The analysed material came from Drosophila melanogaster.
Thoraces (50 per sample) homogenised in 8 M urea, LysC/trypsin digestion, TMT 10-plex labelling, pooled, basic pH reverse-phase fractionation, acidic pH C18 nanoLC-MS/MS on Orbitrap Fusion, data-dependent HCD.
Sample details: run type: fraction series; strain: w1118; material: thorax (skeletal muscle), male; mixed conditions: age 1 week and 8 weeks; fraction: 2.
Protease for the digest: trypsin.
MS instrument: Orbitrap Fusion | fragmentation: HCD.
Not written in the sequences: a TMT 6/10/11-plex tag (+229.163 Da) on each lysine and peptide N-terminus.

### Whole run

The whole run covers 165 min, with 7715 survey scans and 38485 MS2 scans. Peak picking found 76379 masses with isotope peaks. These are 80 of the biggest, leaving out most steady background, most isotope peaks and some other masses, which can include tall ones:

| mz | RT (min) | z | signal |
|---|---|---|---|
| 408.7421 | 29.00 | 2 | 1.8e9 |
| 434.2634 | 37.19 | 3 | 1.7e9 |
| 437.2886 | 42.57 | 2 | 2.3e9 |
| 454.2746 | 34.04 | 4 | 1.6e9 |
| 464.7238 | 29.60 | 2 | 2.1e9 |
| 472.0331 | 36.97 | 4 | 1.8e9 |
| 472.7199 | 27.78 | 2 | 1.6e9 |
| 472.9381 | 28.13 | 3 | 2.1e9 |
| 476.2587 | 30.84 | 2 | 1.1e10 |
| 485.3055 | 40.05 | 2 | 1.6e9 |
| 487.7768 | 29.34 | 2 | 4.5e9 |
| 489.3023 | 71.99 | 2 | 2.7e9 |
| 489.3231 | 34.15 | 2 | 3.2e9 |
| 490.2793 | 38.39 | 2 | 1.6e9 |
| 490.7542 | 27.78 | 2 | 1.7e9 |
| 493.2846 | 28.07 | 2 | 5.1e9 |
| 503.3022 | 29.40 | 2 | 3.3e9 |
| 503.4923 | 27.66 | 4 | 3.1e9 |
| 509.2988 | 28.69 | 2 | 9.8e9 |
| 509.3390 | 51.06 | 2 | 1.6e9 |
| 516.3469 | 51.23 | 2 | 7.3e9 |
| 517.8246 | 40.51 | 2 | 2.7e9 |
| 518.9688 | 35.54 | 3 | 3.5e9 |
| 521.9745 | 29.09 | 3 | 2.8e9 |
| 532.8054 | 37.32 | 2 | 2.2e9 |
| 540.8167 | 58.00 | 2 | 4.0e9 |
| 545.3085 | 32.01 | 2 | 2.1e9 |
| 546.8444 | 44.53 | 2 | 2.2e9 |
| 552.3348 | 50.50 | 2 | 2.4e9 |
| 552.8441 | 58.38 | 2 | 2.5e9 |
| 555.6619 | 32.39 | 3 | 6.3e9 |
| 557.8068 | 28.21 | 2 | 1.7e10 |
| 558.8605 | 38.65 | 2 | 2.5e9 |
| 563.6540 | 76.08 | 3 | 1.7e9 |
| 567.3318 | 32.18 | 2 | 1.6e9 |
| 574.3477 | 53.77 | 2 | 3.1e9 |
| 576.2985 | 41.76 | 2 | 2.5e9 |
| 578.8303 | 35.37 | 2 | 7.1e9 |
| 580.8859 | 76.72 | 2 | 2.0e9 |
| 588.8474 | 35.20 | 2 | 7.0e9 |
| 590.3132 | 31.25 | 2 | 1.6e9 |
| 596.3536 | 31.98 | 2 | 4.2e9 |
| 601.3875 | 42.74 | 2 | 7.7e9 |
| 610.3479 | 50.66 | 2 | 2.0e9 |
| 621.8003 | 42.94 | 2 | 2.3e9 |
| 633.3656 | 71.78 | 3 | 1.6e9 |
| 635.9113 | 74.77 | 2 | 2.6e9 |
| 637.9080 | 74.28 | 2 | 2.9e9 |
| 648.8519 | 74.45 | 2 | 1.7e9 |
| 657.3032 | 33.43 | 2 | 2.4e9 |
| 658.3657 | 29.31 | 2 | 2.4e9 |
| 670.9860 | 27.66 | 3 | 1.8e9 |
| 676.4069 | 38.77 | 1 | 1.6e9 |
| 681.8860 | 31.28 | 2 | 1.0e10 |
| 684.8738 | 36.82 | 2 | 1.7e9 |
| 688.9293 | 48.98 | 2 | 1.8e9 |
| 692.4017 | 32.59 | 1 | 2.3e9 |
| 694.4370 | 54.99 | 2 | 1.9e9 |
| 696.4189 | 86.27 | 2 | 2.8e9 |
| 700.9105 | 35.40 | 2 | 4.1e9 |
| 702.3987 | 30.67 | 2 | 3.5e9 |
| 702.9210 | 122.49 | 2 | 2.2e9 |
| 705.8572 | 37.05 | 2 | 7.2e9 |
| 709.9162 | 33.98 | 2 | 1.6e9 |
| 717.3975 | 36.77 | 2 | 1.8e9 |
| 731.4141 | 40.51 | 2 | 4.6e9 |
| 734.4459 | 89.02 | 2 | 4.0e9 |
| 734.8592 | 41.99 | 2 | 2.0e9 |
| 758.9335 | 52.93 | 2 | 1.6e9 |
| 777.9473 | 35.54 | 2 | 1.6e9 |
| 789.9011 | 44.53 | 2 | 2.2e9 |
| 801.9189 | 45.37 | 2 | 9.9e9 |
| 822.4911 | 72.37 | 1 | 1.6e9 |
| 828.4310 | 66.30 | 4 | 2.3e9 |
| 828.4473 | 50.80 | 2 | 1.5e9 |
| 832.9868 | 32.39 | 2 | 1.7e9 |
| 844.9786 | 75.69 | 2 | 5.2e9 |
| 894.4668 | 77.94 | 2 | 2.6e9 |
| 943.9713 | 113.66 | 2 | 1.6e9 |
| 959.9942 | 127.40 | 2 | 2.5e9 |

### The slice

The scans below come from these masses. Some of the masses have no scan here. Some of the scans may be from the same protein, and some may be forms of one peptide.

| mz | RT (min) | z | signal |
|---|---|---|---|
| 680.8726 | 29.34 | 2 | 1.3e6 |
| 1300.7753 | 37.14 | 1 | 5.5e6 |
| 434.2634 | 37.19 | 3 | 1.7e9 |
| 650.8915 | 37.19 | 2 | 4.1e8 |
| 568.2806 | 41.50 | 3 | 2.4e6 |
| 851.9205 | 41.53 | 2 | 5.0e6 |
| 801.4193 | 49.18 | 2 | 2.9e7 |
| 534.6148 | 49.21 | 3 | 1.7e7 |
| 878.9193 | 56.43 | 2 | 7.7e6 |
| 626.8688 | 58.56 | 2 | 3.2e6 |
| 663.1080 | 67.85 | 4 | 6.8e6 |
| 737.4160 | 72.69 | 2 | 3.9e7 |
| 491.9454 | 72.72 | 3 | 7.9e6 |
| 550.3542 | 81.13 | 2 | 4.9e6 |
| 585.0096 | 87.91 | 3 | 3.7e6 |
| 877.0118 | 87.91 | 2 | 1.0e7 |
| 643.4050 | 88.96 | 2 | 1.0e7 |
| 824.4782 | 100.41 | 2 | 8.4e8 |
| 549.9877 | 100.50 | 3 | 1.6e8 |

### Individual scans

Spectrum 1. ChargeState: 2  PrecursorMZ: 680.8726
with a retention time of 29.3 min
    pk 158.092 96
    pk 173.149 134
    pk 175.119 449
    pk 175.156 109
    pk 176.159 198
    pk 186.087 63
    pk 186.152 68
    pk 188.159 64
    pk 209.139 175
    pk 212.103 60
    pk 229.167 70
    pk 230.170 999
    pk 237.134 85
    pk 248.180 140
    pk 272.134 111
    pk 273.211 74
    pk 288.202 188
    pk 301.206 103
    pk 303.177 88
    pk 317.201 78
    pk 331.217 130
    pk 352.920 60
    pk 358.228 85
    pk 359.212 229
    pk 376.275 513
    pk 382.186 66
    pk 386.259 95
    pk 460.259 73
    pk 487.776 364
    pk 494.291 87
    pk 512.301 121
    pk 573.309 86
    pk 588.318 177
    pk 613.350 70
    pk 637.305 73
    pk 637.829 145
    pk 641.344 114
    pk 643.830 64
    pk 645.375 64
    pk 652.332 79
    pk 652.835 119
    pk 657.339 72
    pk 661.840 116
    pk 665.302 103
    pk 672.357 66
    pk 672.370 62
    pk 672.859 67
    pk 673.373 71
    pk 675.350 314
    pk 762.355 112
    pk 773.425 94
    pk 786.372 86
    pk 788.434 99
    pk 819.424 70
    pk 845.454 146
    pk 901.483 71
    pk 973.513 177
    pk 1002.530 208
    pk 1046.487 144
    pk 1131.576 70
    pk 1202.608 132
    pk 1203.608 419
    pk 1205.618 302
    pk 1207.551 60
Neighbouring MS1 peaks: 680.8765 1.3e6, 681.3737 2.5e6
Interpretation: ETQSIGQVNR, probability 99%
Interpreted peaks:
230.170 cleaved tag
175.119 y1
675.350 b4
359.212 b1
1002.530 y9
973.513 b7
588.318 b3
845.454 b6
331.217 a1
272.134 y2-NH3
788.434 b5
158.092 y1-NH3
773.425 y7
573.309 y5
460.259 b2
657.339 b4-H2O
901.483 y8
672.859 precursor-NH3²⁺ 13C
672.357 precursor-NH3²⁺

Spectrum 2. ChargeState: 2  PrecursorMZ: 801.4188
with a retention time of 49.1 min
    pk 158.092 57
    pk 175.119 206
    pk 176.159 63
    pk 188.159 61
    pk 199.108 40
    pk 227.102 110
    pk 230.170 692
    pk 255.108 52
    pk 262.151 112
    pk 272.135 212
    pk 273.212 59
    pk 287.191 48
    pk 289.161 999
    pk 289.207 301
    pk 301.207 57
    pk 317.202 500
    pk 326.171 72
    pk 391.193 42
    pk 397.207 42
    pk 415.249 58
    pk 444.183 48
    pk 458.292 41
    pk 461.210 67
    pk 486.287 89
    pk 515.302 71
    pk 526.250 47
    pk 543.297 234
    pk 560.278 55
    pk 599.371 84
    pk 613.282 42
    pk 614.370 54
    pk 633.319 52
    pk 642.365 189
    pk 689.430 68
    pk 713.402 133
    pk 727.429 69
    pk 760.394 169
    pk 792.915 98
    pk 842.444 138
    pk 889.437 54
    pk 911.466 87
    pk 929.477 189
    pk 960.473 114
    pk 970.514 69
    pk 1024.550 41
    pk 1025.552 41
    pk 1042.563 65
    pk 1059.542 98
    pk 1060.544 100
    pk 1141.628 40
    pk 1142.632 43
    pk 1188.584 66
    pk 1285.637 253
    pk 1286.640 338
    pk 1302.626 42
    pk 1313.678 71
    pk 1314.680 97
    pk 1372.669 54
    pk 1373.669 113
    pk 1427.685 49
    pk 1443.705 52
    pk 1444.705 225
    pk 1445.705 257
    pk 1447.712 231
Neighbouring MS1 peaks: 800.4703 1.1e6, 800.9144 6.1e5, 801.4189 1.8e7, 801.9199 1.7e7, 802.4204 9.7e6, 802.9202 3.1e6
Interpretation: SPEVAESIVGDNR, probability 99%
Interpreted peaks:
289.161 y2
230.170 cleaved tag
317.202 b1
1286.640 y12 13C
289.207 a1
1285.637 y12
543.297 b3
272.135 y2-NH3
175.119 y1
929.477 b7
642.365 b4
760.394 y7
842.444 b6
713.402 b5
960.473 y9
227.102 int PE
1060.544 y10 13C
1059.542 y10
1314.680 b11 13C
911.466 b7-H2O
326.171 int PEV
515.302 a3
1313.678 b11
461.210 y4
1188.584 y11
1042.563 b8
158.092 y1-NH3
560.278 y5
614.370 a4
889.437 y8
444.183 y4-NH3
526.250 int PEVAE
1142.632 b9 13C
613.282 int PEVAES
397.207 int PEVA
1025.552 b8-H2O 13C
1024.550 b8-H2O
1141.628 b9
199.108 int PE-CO
Apparently also in the isolation window: ANALQNELEESR, charge 2, m/z 801.91; its peaks: y2 262.151, y3 391.193, b2 415.249, b3 486.287, b4 599.371, y5 633.319, b5 727.429, b7 970.514, y11 1302.626

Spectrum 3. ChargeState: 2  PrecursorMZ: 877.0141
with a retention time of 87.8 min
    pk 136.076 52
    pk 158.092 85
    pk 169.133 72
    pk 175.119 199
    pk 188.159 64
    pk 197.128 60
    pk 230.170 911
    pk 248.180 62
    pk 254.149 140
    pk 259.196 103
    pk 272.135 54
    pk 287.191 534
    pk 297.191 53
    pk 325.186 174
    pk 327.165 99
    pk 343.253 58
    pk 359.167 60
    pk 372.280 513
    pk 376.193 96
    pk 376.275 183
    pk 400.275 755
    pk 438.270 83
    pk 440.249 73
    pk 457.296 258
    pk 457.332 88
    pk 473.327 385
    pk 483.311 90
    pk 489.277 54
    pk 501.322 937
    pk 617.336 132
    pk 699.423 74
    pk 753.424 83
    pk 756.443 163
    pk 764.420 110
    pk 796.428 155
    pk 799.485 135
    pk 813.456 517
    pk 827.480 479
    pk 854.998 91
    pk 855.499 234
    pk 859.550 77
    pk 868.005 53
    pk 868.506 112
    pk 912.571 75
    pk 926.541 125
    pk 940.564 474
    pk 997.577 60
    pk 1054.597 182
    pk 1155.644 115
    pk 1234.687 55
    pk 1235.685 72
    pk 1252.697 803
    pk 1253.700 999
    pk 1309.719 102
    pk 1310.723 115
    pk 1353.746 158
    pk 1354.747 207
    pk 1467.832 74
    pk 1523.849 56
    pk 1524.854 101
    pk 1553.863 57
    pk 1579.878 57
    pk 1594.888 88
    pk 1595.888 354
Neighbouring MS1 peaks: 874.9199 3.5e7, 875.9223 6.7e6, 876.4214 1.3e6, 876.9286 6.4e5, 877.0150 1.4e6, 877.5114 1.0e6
Interpretation: GLTPTGALPVGALSGGR, probability 99%
Interpreted peaks:
1253.700 y14 13C
501.322 b3
230.170 cleaved tag
1252.697 y14
400.275 b2
287.191 b1
813.456 y9
372.280 a2
827.480 b7
940.564 b8
473.327 a3
1354.747 y15 13C
175.119 y1
1054.597 y12
325.186 int PVGA
756.443 b6
1353.746 y15
796.428 y9-NH3
254.149 int PVG
799.485 a7
617.336 y7
926.541 y10
1155.644 y13
259.196 a1
327.165 int PTGA
376.193 y4
483.311 b3-H2O
158.092 y1-NH3
438.270 int PVGAL
912.571 a8
699.423 b5
440.249 int PTGAL
169.133 int PV-CO
1235.685 y14-H2O 13C
197.128 int PV
359.167 y4-NH3
997.577 y11
1234.687 y14-H2O
272.135 y3-NH3
489.277 y5
868.005 precursor-H2O²⁺

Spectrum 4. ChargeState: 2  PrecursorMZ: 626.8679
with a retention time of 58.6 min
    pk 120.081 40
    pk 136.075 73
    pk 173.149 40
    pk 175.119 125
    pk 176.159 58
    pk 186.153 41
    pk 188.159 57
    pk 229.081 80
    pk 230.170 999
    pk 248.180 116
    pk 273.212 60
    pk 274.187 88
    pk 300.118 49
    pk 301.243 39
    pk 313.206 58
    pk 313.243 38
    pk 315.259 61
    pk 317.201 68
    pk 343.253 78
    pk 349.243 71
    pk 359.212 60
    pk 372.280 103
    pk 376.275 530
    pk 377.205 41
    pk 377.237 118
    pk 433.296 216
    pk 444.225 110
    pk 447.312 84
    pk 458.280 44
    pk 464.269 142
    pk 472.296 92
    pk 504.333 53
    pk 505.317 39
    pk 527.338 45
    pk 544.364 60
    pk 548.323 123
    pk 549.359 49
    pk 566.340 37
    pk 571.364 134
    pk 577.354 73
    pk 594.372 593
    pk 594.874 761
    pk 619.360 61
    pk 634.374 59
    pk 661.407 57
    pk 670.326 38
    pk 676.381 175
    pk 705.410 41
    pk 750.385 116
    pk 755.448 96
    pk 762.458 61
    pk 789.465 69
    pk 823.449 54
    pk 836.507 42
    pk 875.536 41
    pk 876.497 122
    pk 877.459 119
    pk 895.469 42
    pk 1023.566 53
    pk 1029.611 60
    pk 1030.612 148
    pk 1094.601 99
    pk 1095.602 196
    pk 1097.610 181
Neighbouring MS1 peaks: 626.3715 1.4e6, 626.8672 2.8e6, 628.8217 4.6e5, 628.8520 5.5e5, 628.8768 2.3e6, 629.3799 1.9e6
Interpretation: FSIGAGDK, probability 99%
Interpreted peaks:
230.170 cleaved tag
376.275 y1
676.381 y5
464.269 b2
548.323 y3
876.497 y7
877.459 b7
377.237 b1
577.354 b3
349.243 a1
789.465 y6
619.360 y4
634.374 b4
549.359 a3
705.410 b5
120.081 imm. F

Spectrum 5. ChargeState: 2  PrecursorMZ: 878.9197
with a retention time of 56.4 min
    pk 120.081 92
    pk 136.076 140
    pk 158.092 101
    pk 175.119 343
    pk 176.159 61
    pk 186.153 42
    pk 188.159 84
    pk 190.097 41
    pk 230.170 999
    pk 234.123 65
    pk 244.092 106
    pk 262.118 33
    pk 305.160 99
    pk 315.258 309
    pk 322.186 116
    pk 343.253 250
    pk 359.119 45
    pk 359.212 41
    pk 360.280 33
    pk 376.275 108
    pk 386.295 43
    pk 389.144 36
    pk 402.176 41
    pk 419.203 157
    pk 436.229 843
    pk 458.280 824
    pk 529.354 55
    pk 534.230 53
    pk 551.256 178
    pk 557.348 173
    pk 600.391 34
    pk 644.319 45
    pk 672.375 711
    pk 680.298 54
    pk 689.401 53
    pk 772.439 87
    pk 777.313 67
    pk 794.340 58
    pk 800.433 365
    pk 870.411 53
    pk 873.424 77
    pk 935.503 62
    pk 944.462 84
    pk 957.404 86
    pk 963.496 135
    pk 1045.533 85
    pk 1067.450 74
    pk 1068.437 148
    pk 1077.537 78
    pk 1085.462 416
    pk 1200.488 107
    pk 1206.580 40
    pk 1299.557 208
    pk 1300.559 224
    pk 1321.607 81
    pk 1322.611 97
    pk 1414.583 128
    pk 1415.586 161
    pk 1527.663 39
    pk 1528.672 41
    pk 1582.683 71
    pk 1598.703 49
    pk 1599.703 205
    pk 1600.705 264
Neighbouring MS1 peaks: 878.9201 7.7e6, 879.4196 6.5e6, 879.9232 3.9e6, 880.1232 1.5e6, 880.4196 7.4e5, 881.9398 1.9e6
Interpretation: IDVDQYNEDNFR, probability 99%
Interpreted peaks:
230.170 cleaved tag
436.229 y3
458.280 b2
672.375 b4
1085.462 y8
800.433 b5
175.119 y1
315.258 a1
343.253 b1
1300.559 y10 13C
1299.557 y10
551.256 y4
557.348 b3
1415.586 y11 13C
419.203 y3-NH3
1068.437 y8-NH3
136.076 imm. Y
963.496 b6
1414.583 y11
322.186 y2
1200.488 y9
244.092 int DQ
158.092 y1-NH3
305.160 y2-NH3
1322.611 b9 13C
120.081 imm. F
772.439 a5
957.404 y7
1321.607 b9
1077.537 b7
1067.450 y8-H2O
777.313 y6-NH3
234.123 int NF-CO
935.503 a6
794.340 y6
529.354 a3
680.298 y5
534.230 y4-NH3
870.411 precursor-NH3²⁺
359.119 int NED
1206.580 b8
262.118 int NF

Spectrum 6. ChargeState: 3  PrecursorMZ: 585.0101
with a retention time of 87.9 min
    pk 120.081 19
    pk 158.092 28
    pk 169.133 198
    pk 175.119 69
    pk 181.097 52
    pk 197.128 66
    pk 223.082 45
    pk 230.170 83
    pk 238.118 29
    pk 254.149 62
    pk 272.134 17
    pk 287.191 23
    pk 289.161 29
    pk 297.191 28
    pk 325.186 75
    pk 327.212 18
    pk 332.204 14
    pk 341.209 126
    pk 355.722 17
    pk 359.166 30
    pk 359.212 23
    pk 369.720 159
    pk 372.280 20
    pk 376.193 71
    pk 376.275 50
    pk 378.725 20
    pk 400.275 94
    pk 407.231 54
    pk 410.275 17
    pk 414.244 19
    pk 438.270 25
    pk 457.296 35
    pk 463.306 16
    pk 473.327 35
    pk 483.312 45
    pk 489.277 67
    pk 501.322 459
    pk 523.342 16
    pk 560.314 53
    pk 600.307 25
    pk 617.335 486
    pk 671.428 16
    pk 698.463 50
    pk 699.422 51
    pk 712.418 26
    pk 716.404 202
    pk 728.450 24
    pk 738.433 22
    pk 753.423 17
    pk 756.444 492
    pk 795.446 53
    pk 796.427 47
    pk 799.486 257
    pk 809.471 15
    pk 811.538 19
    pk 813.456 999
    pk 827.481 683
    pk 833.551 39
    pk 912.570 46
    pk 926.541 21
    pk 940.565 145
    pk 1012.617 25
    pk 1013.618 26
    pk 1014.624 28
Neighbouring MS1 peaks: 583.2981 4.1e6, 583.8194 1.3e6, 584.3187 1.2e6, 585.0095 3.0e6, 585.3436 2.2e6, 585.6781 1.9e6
The same neutral mass as scan 3, in a different charge state and at about the same time. Recurring here: scan 3's b7, b8, y1, y4, y5, y7, y9 and y10.
Interpretation: GLTPTGALPVGALSGGR, probability 99%
Interpreted peaks:
813.456 y9
827.481 b7
756.444 b6
617.335 y7
501.322 b3
799.486 a7
716.404 y8
169.133 int PV-CO
940.565 b8
400.275 b2
230.170 cleaved tag
325.186 int PVGA
376.193 y4
175.119 y1
489.277 y5
197.128 int PV
254.149 int PVG
407.231 y9²⁺
560.314 y6
795.446 y9-H2O
699.422 b5
796.427 y9-NH3
912.570 a8
483.312 b3-H2O
473.327 a3
359.166 y4-NH3
289.161 y3
158.092 y1-NH3
438.270 int PVGAL
600.307 y7-NH3
728.450 a6
287.191 b1
738.433 b6-H2O
926.541 y10
372.280 a2
272.134 y3-NH3
671.428 a5
809.471 b7-H2O

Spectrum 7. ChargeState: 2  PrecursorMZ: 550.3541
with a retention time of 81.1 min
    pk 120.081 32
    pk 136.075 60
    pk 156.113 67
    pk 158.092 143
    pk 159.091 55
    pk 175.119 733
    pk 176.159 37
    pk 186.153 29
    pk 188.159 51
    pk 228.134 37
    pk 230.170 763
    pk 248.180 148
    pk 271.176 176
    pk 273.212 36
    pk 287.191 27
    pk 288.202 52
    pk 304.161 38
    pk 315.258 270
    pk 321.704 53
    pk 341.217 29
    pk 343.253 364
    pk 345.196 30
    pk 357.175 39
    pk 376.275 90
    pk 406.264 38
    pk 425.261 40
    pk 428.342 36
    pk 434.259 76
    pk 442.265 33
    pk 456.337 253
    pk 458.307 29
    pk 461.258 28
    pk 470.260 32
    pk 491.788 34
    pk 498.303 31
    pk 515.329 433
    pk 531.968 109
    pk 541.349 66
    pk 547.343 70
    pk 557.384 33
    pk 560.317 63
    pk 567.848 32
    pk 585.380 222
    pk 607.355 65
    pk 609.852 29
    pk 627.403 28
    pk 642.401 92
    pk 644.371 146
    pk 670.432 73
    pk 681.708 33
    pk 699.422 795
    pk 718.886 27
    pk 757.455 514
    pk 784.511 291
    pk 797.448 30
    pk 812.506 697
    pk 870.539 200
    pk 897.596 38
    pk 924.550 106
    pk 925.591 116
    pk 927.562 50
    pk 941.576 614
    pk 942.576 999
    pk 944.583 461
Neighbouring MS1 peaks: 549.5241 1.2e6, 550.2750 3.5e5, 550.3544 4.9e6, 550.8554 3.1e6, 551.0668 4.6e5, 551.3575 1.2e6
Interpretation: ILENLLR, probability 98%
Interpreted peaks:
699.422 b4
230.170 cleaved tag
175.119 y1
812.506 b5
757.455 y6
515.329 y4
343.253 b1
784.511 a5
315.258 a1
456.337 b2
585.380 b3
271.176 y2-NH3
644.371 y5
158.092 y1-NH3
925.591 b6
541.349 precursor-H2O²⁺
288.202 y2
357.175 int LEN
897.596 a6
228.134 int NL
428.342 a2
557.384 a3
470.260 int LENL
498.303 y4-NH3
341.217 int NLL

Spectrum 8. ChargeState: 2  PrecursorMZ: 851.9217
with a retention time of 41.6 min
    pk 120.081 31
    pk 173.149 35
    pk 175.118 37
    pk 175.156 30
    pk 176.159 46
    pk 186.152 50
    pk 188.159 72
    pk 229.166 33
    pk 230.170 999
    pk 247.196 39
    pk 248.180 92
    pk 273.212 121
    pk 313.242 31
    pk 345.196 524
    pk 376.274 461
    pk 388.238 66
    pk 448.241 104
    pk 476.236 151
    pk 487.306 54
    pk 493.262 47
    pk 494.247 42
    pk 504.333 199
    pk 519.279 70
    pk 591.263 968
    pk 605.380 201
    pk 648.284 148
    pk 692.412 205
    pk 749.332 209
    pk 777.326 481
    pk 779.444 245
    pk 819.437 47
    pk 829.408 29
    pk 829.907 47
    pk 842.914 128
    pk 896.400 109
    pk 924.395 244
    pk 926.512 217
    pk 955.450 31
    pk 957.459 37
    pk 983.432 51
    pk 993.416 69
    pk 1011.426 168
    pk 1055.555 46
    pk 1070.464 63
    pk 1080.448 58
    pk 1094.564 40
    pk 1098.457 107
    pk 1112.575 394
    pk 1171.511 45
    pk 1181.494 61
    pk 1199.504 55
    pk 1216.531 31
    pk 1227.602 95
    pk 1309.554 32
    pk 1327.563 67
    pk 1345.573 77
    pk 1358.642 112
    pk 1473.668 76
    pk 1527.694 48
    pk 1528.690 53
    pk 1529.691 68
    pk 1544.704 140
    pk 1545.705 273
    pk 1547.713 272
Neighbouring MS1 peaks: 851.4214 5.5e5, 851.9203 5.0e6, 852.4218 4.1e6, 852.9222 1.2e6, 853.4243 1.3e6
Interpretation: DMDGEFSSTQK, probability 99%
Interpreted peaks:
230.170 cleaved tag
591.263 b3
345.196 b1
777.326 b5
376.274 y1
1112.575 y8
779.444 y5
924.395 b6
926.512 y6
749.332 a5
692.412 y4
605.380 y3
504.333 y2
1011.426 b7
476.236 b2
648.284 b4
842.914 precursor-H2O²⁺
1358.642 y10
896.400 a6
1098.457 b8
448.241 a2
1227.602 y9
519.279 y7-H2O²⁺
993.416 b7-H2O
1327.563 b10
1070.464 a8
1181.494 b9-H2O
1080.448 b8-H2O
1199.504 b9
487.306 y2-NH3
983.432 a7
1055.555 y7
1171.511 a9
1094.564 y8-H2O
1309.554 b10-H2O
120.081 imm. F

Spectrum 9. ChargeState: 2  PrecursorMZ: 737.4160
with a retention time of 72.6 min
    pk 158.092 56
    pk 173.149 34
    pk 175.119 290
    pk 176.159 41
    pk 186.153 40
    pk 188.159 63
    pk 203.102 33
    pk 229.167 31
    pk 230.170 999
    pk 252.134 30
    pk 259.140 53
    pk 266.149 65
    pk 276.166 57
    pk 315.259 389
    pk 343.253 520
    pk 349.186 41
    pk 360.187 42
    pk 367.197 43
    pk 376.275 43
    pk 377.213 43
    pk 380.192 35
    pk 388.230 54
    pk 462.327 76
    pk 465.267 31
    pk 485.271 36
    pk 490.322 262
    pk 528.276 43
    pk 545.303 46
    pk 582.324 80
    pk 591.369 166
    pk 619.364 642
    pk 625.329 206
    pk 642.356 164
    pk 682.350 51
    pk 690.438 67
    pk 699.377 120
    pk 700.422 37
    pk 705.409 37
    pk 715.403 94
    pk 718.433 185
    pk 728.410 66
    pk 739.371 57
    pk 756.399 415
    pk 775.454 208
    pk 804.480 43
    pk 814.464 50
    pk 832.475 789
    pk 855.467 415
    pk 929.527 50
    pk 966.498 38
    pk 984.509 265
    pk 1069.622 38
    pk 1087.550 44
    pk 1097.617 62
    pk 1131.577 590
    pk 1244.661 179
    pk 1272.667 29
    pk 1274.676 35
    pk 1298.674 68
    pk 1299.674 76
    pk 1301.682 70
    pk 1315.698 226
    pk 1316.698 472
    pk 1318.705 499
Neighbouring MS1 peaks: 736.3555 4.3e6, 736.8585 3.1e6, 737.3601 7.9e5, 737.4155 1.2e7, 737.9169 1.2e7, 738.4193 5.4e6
Interpretation: LFEVGGPPATTR, probability 99%
Interpreted peaks:
230.170 cleaved tag
832.475 b6
619.364 b3
1131.577 y11
343.253 b1
756.399 y8
855.467 y9
315.259 a1
175.119 y1
984.509 y10
490.322 b2
775.454 b5
625.329 y6-NH3
718.433 b4
591.369 a3
642.356 y6
699.377 y7
462.327 a2
690.438 a4
728.410 precursor-H2O²⁺
266.149 int PPA
1097.617 b9
276.166 y2
739.371 y8-NH3
158.092 y1-NH3
259.140 y2-NH3
682.350 y7-NH3
929.527 b7
814.464 b6-H2O
545.303 y5
528.276 y5-NH3
804.480 a6
367.197 int PPAT
377.213 y3
360.187 y3-NH3
966.498 y10-H2O
1069.622 a9
700.422 b4-H2O
203.102 int TT
252.134 int GPP

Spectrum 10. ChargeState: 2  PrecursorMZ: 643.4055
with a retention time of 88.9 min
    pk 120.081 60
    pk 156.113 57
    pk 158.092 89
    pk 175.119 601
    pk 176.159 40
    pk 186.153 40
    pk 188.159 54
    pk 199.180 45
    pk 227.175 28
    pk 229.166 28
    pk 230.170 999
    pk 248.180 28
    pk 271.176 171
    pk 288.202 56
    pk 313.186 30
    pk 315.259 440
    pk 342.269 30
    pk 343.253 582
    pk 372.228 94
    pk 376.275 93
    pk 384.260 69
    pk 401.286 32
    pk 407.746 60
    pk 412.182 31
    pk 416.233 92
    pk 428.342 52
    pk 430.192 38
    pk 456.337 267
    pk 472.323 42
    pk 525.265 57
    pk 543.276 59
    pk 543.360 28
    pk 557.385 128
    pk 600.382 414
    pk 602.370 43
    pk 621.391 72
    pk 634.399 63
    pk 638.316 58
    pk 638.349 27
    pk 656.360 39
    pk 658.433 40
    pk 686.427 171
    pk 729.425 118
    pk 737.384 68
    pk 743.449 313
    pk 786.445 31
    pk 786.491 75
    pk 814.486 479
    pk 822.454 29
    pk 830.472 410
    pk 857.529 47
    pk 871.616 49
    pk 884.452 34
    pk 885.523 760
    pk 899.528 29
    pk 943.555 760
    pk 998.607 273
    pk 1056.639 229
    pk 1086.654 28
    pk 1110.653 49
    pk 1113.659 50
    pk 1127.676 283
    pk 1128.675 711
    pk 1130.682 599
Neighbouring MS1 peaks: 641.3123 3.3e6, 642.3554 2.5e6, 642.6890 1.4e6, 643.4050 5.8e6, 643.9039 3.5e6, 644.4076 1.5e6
Interpretation: IITEGAALLR, probability 99%
Interpreted peaks:
230.170 cleaved tag
943.555 y9
885.523 b7
175.119 y1
343.253 b1
814.486 b6
315.259 a1
600.382 y6
830.472 y8
743.449 b5
998.607 b8
456.337 b2
271.176 y2-NH3
686.427 b4
557.385 b3
729.425 y7
158.092 y1-NH3
786.491 a6
384.260 y3-NH3
634.399 precursor-H2O²⁺
288.202 y2
428.342 a2
857.529 a7
199.180 int LL-CO
472.323 y4
658.433 a4
401.286 y3
313.186 int GAAL
227.175 int LL
543.360 y5

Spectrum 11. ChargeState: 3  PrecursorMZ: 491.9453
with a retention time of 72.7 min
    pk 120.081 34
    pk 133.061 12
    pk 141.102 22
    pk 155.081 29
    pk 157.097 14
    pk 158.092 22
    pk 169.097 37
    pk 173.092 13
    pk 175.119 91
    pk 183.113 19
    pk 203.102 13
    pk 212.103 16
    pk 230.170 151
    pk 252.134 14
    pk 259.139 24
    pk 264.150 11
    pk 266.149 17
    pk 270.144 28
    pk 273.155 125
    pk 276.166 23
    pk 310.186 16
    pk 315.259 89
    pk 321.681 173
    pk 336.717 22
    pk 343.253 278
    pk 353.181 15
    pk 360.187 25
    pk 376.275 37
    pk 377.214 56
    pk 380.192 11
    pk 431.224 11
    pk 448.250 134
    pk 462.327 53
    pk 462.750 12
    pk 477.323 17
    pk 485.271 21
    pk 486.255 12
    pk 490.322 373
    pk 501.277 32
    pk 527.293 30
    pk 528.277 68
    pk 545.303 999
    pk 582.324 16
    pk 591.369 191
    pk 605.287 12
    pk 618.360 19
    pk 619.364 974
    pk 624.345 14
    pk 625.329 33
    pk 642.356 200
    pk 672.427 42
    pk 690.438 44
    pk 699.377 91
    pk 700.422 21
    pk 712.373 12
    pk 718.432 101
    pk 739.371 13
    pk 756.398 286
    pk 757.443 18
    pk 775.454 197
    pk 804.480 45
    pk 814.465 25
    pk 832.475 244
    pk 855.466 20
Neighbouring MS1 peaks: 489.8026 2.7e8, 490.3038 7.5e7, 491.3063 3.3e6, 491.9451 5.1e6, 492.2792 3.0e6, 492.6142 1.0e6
The same neutral mass as scan 9, in a different charge state and at about the same time. Shared peaks include scan 9's y1, y2, y3, y5, y6, y7, y8 and y9.
Interpretation: LFEVGGPPATTR, probability 99%
Interpreted peaks:
545.303 y5
619.364 b3
490.322 b2
756.398 y8
343.253 b1
832.475 b6
642.356 y6
775.454 b5
591.369 a3
321.681 y6²⁺
230.170 cleaved tag
448.250 y4
273.155 y5²⁺
718.432 b4
175.119 y1
699.377 y7
315.259 a1
528.277 y5-NH3
377.214 y3
462.327 a2
804.480 a6
690.438 a4
169.097 int PA
120.081 imm. F
625.329 y6-NH3
527.293 y5-H2O
155.081 int GP
270.144 int PAT
814.465 b6-H2O
360.187 y3-NH3
259.139 y2-NH3
276.166 y2
158.092 y1-NH3
141.102 int PA-CO
700.422 b4-H2O
855.466 y9
757.443 b5-H2O
266.149 int PPA
212.103 int GGP
252.134 int GPP
157.097 int VG
624.345 y6-H2O
203.102 int TT
739.371 y8-NH3
173.092 int AT
431.224 y4-NH3
264.150 y5-H2O²⁺

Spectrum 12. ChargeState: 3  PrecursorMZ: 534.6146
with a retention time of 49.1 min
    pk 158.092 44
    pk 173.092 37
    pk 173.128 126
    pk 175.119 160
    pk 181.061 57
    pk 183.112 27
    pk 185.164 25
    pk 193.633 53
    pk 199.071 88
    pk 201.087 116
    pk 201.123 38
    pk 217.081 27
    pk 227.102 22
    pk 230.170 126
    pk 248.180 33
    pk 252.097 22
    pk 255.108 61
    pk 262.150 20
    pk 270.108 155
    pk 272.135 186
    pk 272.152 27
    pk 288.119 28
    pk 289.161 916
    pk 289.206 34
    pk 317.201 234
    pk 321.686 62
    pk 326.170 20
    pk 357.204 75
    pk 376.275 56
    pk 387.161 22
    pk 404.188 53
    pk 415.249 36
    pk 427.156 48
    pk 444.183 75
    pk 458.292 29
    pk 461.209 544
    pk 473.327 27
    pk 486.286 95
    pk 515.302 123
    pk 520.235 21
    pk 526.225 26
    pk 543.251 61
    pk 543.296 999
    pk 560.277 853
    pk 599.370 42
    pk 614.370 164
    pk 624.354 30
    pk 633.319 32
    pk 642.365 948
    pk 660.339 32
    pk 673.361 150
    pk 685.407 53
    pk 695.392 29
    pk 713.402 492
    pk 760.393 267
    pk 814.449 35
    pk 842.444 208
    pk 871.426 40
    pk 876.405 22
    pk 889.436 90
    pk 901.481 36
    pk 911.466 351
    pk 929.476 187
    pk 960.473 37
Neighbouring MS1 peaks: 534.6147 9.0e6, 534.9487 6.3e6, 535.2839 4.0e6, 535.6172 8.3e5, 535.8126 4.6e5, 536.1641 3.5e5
The same neutral mass as scan 2, at another charge and at about the same time. The peaks in common include that scan's b7, y1, y2, y4, y5, y7, y8 and y9.
Interpretation: SPEVAESIVGDNR, probability 99%
Interpreted peaks:
543.296 b3
642.365 b4
289.161 y2
560.277 y5
461.209 y4
713.402 b5
911.466 b7-H2O
760.393 y7
317.201 b1
842.444 b6
929.476 b7
272.135 y2-NH3
614.370 a4
175.119 y1
270.108 int AES-H2O
673.361 y6
230.170 cleaved tag
173.128 int SI-CO
515.302 a3
201.087 int AE
889.436 y8
199.071 int ES-H2O
444.183 y4-NH3
543.251 y5-NH3
404.188 y3
685.407 a5
158.092 y1-NH3
871.426 y8-H2O
201.123 int SI
173.092 int AE-CO
960.473 y9
901.481 a7
814.449 a6
289.206 a1
624.354 b4-H2O
695.392 b5-H2O
288.119 int AES
217.081 int ES
183.112 int SI-H2O
387.161 y3-NH3
227.102 int PE
326.170 int PEV

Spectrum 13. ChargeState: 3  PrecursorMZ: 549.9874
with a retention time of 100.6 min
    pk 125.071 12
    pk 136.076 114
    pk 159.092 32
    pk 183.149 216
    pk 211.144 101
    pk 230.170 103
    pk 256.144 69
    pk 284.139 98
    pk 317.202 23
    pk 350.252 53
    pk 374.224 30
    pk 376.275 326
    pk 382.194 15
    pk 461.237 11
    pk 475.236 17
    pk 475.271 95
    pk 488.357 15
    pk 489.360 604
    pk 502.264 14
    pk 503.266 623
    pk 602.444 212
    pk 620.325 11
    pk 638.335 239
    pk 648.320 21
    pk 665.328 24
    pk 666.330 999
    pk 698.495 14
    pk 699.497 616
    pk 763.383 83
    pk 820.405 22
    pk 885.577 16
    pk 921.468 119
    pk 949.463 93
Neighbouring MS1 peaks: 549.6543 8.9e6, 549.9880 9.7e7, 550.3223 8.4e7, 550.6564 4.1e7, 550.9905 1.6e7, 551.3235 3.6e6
Interpretation: SGEYPWPIIK, probability 99%
Interpreted peaks:
666.330 b4
503.266 b3
699.497 y4
489.360 y2
376.275 y1
638.335 a4
183.149 int PI-CO
602.444 y3
921.468 a6
136.076 imm. Y
230.170 cleaved tag
211.144 int PI
284.139 int PW
475.271 a3
949.463 b6
763.383 b5
256.144 int PW-CO
350.252 y4²⁺
159.092 imm. W
374.224 b2
317.202 b1
648.320 b4-H2O
885.577 y5

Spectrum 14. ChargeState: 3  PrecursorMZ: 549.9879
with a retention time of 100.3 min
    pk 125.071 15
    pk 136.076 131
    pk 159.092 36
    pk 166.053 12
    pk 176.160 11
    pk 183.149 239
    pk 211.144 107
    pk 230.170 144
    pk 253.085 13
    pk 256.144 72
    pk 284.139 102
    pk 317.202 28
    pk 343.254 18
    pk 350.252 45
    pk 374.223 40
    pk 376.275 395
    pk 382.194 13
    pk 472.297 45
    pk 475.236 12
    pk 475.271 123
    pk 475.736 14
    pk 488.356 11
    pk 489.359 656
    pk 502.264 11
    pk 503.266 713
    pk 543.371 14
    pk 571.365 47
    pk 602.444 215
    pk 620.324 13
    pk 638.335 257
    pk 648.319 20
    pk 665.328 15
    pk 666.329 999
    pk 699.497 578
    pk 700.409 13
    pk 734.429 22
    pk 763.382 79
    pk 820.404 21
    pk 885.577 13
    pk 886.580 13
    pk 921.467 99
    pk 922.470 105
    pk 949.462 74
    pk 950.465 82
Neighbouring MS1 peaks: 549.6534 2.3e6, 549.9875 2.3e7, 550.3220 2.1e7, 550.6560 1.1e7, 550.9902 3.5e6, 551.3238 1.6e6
Same precursor as scan 13 and at about the same time. Shared peaks include scan 13's b5, b6, y1, y2, y3, y4, y4²⁺ and y5.
Interpretation: SGEYPWPIIK, probability 99%
Interpreted peaks:
666.329 b4
503.266 b3
489.359 y2
699.497 y4
376.275 y1
638.335 a4
183.149 int PI-CO
602.444 y3
230.170 cleaved tag
136.076 imm. Y
475.271 a3
211.144 int PI
922.470 a6 13C
284.139 int PW
921.467 a6
950.465 b6 13C
763.382 b5
949.462 b6
256.144 int PW-CO
350.252 y4²⁺
374.223 b2
159.092 imm. W
317.202 b1
648.319 b4-H2O
886.580 y5 13C
885.577 y5

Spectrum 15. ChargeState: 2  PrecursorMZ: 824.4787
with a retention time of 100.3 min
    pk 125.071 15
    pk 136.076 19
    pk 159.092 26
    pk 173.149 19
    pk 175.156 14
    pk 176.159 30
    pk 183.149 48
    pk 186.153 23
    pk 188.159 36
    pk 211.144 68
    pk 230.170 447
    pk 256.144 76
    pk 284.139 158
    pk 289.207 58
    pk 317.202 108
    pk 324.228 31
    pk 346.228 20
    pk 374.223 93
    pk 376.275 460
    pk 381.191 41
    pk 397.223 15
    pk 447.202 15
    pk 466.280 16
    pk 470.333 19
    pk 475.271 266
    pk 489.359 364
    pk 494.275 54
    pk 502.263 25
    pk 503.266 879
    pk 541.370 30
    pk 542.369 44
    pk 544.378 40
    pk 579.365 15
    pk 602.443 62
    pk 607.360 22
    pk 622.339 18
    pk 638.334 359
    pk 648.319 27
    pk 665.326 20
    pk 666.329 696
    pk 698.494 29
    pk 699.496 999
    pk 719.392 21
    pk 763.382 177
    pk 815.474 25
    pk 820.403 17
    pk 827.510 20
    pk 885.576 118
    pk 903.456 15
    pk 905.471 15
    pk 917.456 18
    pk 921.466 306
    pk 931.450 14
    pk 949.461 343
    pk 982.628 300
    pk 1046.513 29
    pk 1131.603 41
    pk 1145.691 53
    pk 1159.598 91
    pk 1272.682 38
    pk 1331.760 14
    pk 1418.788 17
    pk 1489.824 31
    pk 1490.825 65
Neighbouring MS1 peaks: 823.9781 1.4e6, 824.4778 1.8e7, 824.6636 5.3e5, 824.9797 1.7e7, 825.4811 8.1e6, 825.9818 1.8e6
The same neutral mass as scan 14, at another charge and at about the same time. The peaks in common include scan 14's b4, b5, b6, y1, y2, y3, y4 and y5.
Interpretation: SGEYPWPIIK, probability 99%
Interpreted peaks:
699.496 y4
503.266 b3
666.329 b4
376.275 y1
230.170 cleaved tag
489.359 y2
638.334 a4
949.461 b6
921.466 a6
982.628 y6
475.271 a3
763.382 b5
284.139 int PW
885.576 y5
317.202 b1
374.223 b2
1159.598 b8
256.144 int PW-CO
211.144 int PI
602.443 y3
289.207 a1
494.275 int PWPI
1145.691 y7
183.149 int PI-CO
381.191 int PWP
1131.603 a8
1272.682 b9
324.228 int PII
1046.513 b7
648.319 b4-H2O
159.092 imm. W
815.474 precursor-H2O²⁺
607.360 int PWPII
346.228 a2
136.076 imm. Y
447.202 int YPW
397.223 int WPI
931.450 b6-H2O
1331.760 y9

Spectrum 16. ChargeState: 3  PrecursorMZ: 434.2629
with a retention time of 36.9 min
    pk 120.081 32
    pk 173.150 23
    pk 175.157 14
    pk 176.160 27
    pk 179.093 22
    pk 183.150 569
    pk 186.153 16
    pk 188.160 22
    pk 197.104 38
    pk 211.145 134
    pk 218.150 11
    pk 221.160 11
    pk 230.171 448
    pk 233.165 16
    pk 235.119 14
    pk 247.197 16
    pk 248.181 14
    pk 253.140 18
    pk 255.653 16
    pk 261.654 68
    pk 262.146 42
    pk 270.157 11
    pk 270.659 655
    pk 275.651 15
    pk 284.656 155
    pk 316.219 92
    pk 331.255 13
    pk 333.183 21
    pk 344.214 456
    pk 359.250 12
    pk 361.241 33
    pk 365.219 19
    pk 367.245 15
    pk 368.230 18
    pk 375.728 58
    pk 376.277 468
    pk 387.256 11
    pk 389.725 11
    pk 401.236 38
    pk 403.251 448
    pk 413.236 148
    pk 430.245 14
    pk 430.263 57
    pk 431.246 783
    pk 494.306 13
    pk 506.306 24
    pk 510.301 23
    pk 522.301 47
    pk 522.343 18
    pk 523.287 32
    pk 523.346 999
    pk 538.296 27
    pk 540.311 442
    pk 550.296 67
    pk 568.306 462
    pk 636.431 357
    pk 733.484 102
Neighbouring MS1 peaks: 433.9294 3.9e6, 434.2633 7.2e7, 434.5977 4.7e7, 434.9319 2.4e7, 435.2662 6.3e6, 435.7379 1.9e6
Interpretation: NSHPLFK, probability 99%
Interpreted peaks:
523.346 y2
431.246 b2
183.150 int PL-CO
376.277 y1
568.306 b3
344.214 b1
230.171 cleaved tag
403.251 a2
540.311 a3
636.431 y3
284.656 b3²⁺
413.236 b2-H2O
211.145 int PL
733.484 y4
316.219 a1
550.296 b3-H2O
120.081 imm. F
333.183 b4²⁺
367.245 y4²⁺
275.651 b3-H2O²⁺
235.119 int HP
359.250 y1-NH3
389.725 b5²⁺

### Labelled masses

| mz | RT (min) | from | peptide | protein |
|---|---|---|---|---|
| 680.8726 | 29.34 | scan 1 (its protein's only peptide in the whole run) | ETQSIGQVNR | Syx8 (rests on one peptide) |
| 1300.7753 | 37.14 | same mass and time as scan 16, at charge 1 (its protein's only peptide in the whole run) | NSHPLFK | mt:Cyt-b (rests on one peptide) |
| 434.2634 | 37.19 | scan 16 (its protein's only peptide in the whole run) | NSHPLFK | mt:Cyt-b (rests on one peptide) |
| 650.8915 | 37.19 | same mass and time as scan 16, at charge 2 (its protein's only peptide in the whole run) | NSHPLFK | mt:Cyt-b (rests on one peptide) |
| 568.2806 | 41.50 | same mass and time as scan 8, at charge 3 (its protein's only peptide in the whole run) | DMDGEFSSTQK | Echinoid (Q9BN17) (rests on one peptide) |
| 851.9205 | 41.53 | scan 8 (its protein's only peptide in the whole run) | DMDGEFSSTQK | Echinoid (Q9BN17) (rests on one peptide) |
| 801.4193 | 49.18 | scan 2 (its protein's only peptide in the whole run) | SPEVAESIVGDNR | Atat (rests on one peptide) |
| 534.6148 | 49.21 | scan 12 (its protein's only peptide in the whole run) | SPEVAESIVGDNR | Atat (rests on one peptide) |
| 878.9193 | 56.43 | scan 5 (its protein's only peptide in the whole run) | IDVDQYNEDNFR | Arpc5 (rests on one peptide) |
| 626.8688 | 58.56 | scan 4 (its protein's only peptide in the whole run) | FSIGAGDK | Sbf (rests on one peptide) |
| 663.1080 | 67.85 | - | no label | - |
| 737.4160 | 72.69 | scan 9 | LFEVGGPPATTR | CanA1 |
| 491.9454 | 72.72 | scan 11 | LFEVGGPPATTR | CanA1 |
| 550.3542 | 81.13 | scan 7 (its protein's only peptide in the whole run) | ILENLLR | lola (rests on one peptide) |
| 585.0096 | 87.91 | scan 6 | GLTPTGALPVGALSGGR | CanA1 |
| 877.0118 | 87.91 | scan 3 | GLTPTGALPVGALSGGR | CanA1 |
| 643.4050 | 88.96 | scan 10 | IITEGAALLR | CanA1 |
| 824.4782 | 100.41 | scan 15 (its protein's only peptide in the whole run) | SGEYPWPIIK | Mcad (rests on one peptide) |
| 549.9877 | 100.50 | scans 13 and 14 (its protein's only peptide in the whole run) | SGEYPWPIIK | Mcad (rests on one peptide) |

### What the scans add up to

- Scans 3, 6, 9, 10 and 11: 3 peptides of Serine/threonine-protein phosphatase 2B catalytic subunit 1 (CanA1, P48456). These scans cover residues 104-113, 141-152 and 493-509 of its 622 residues.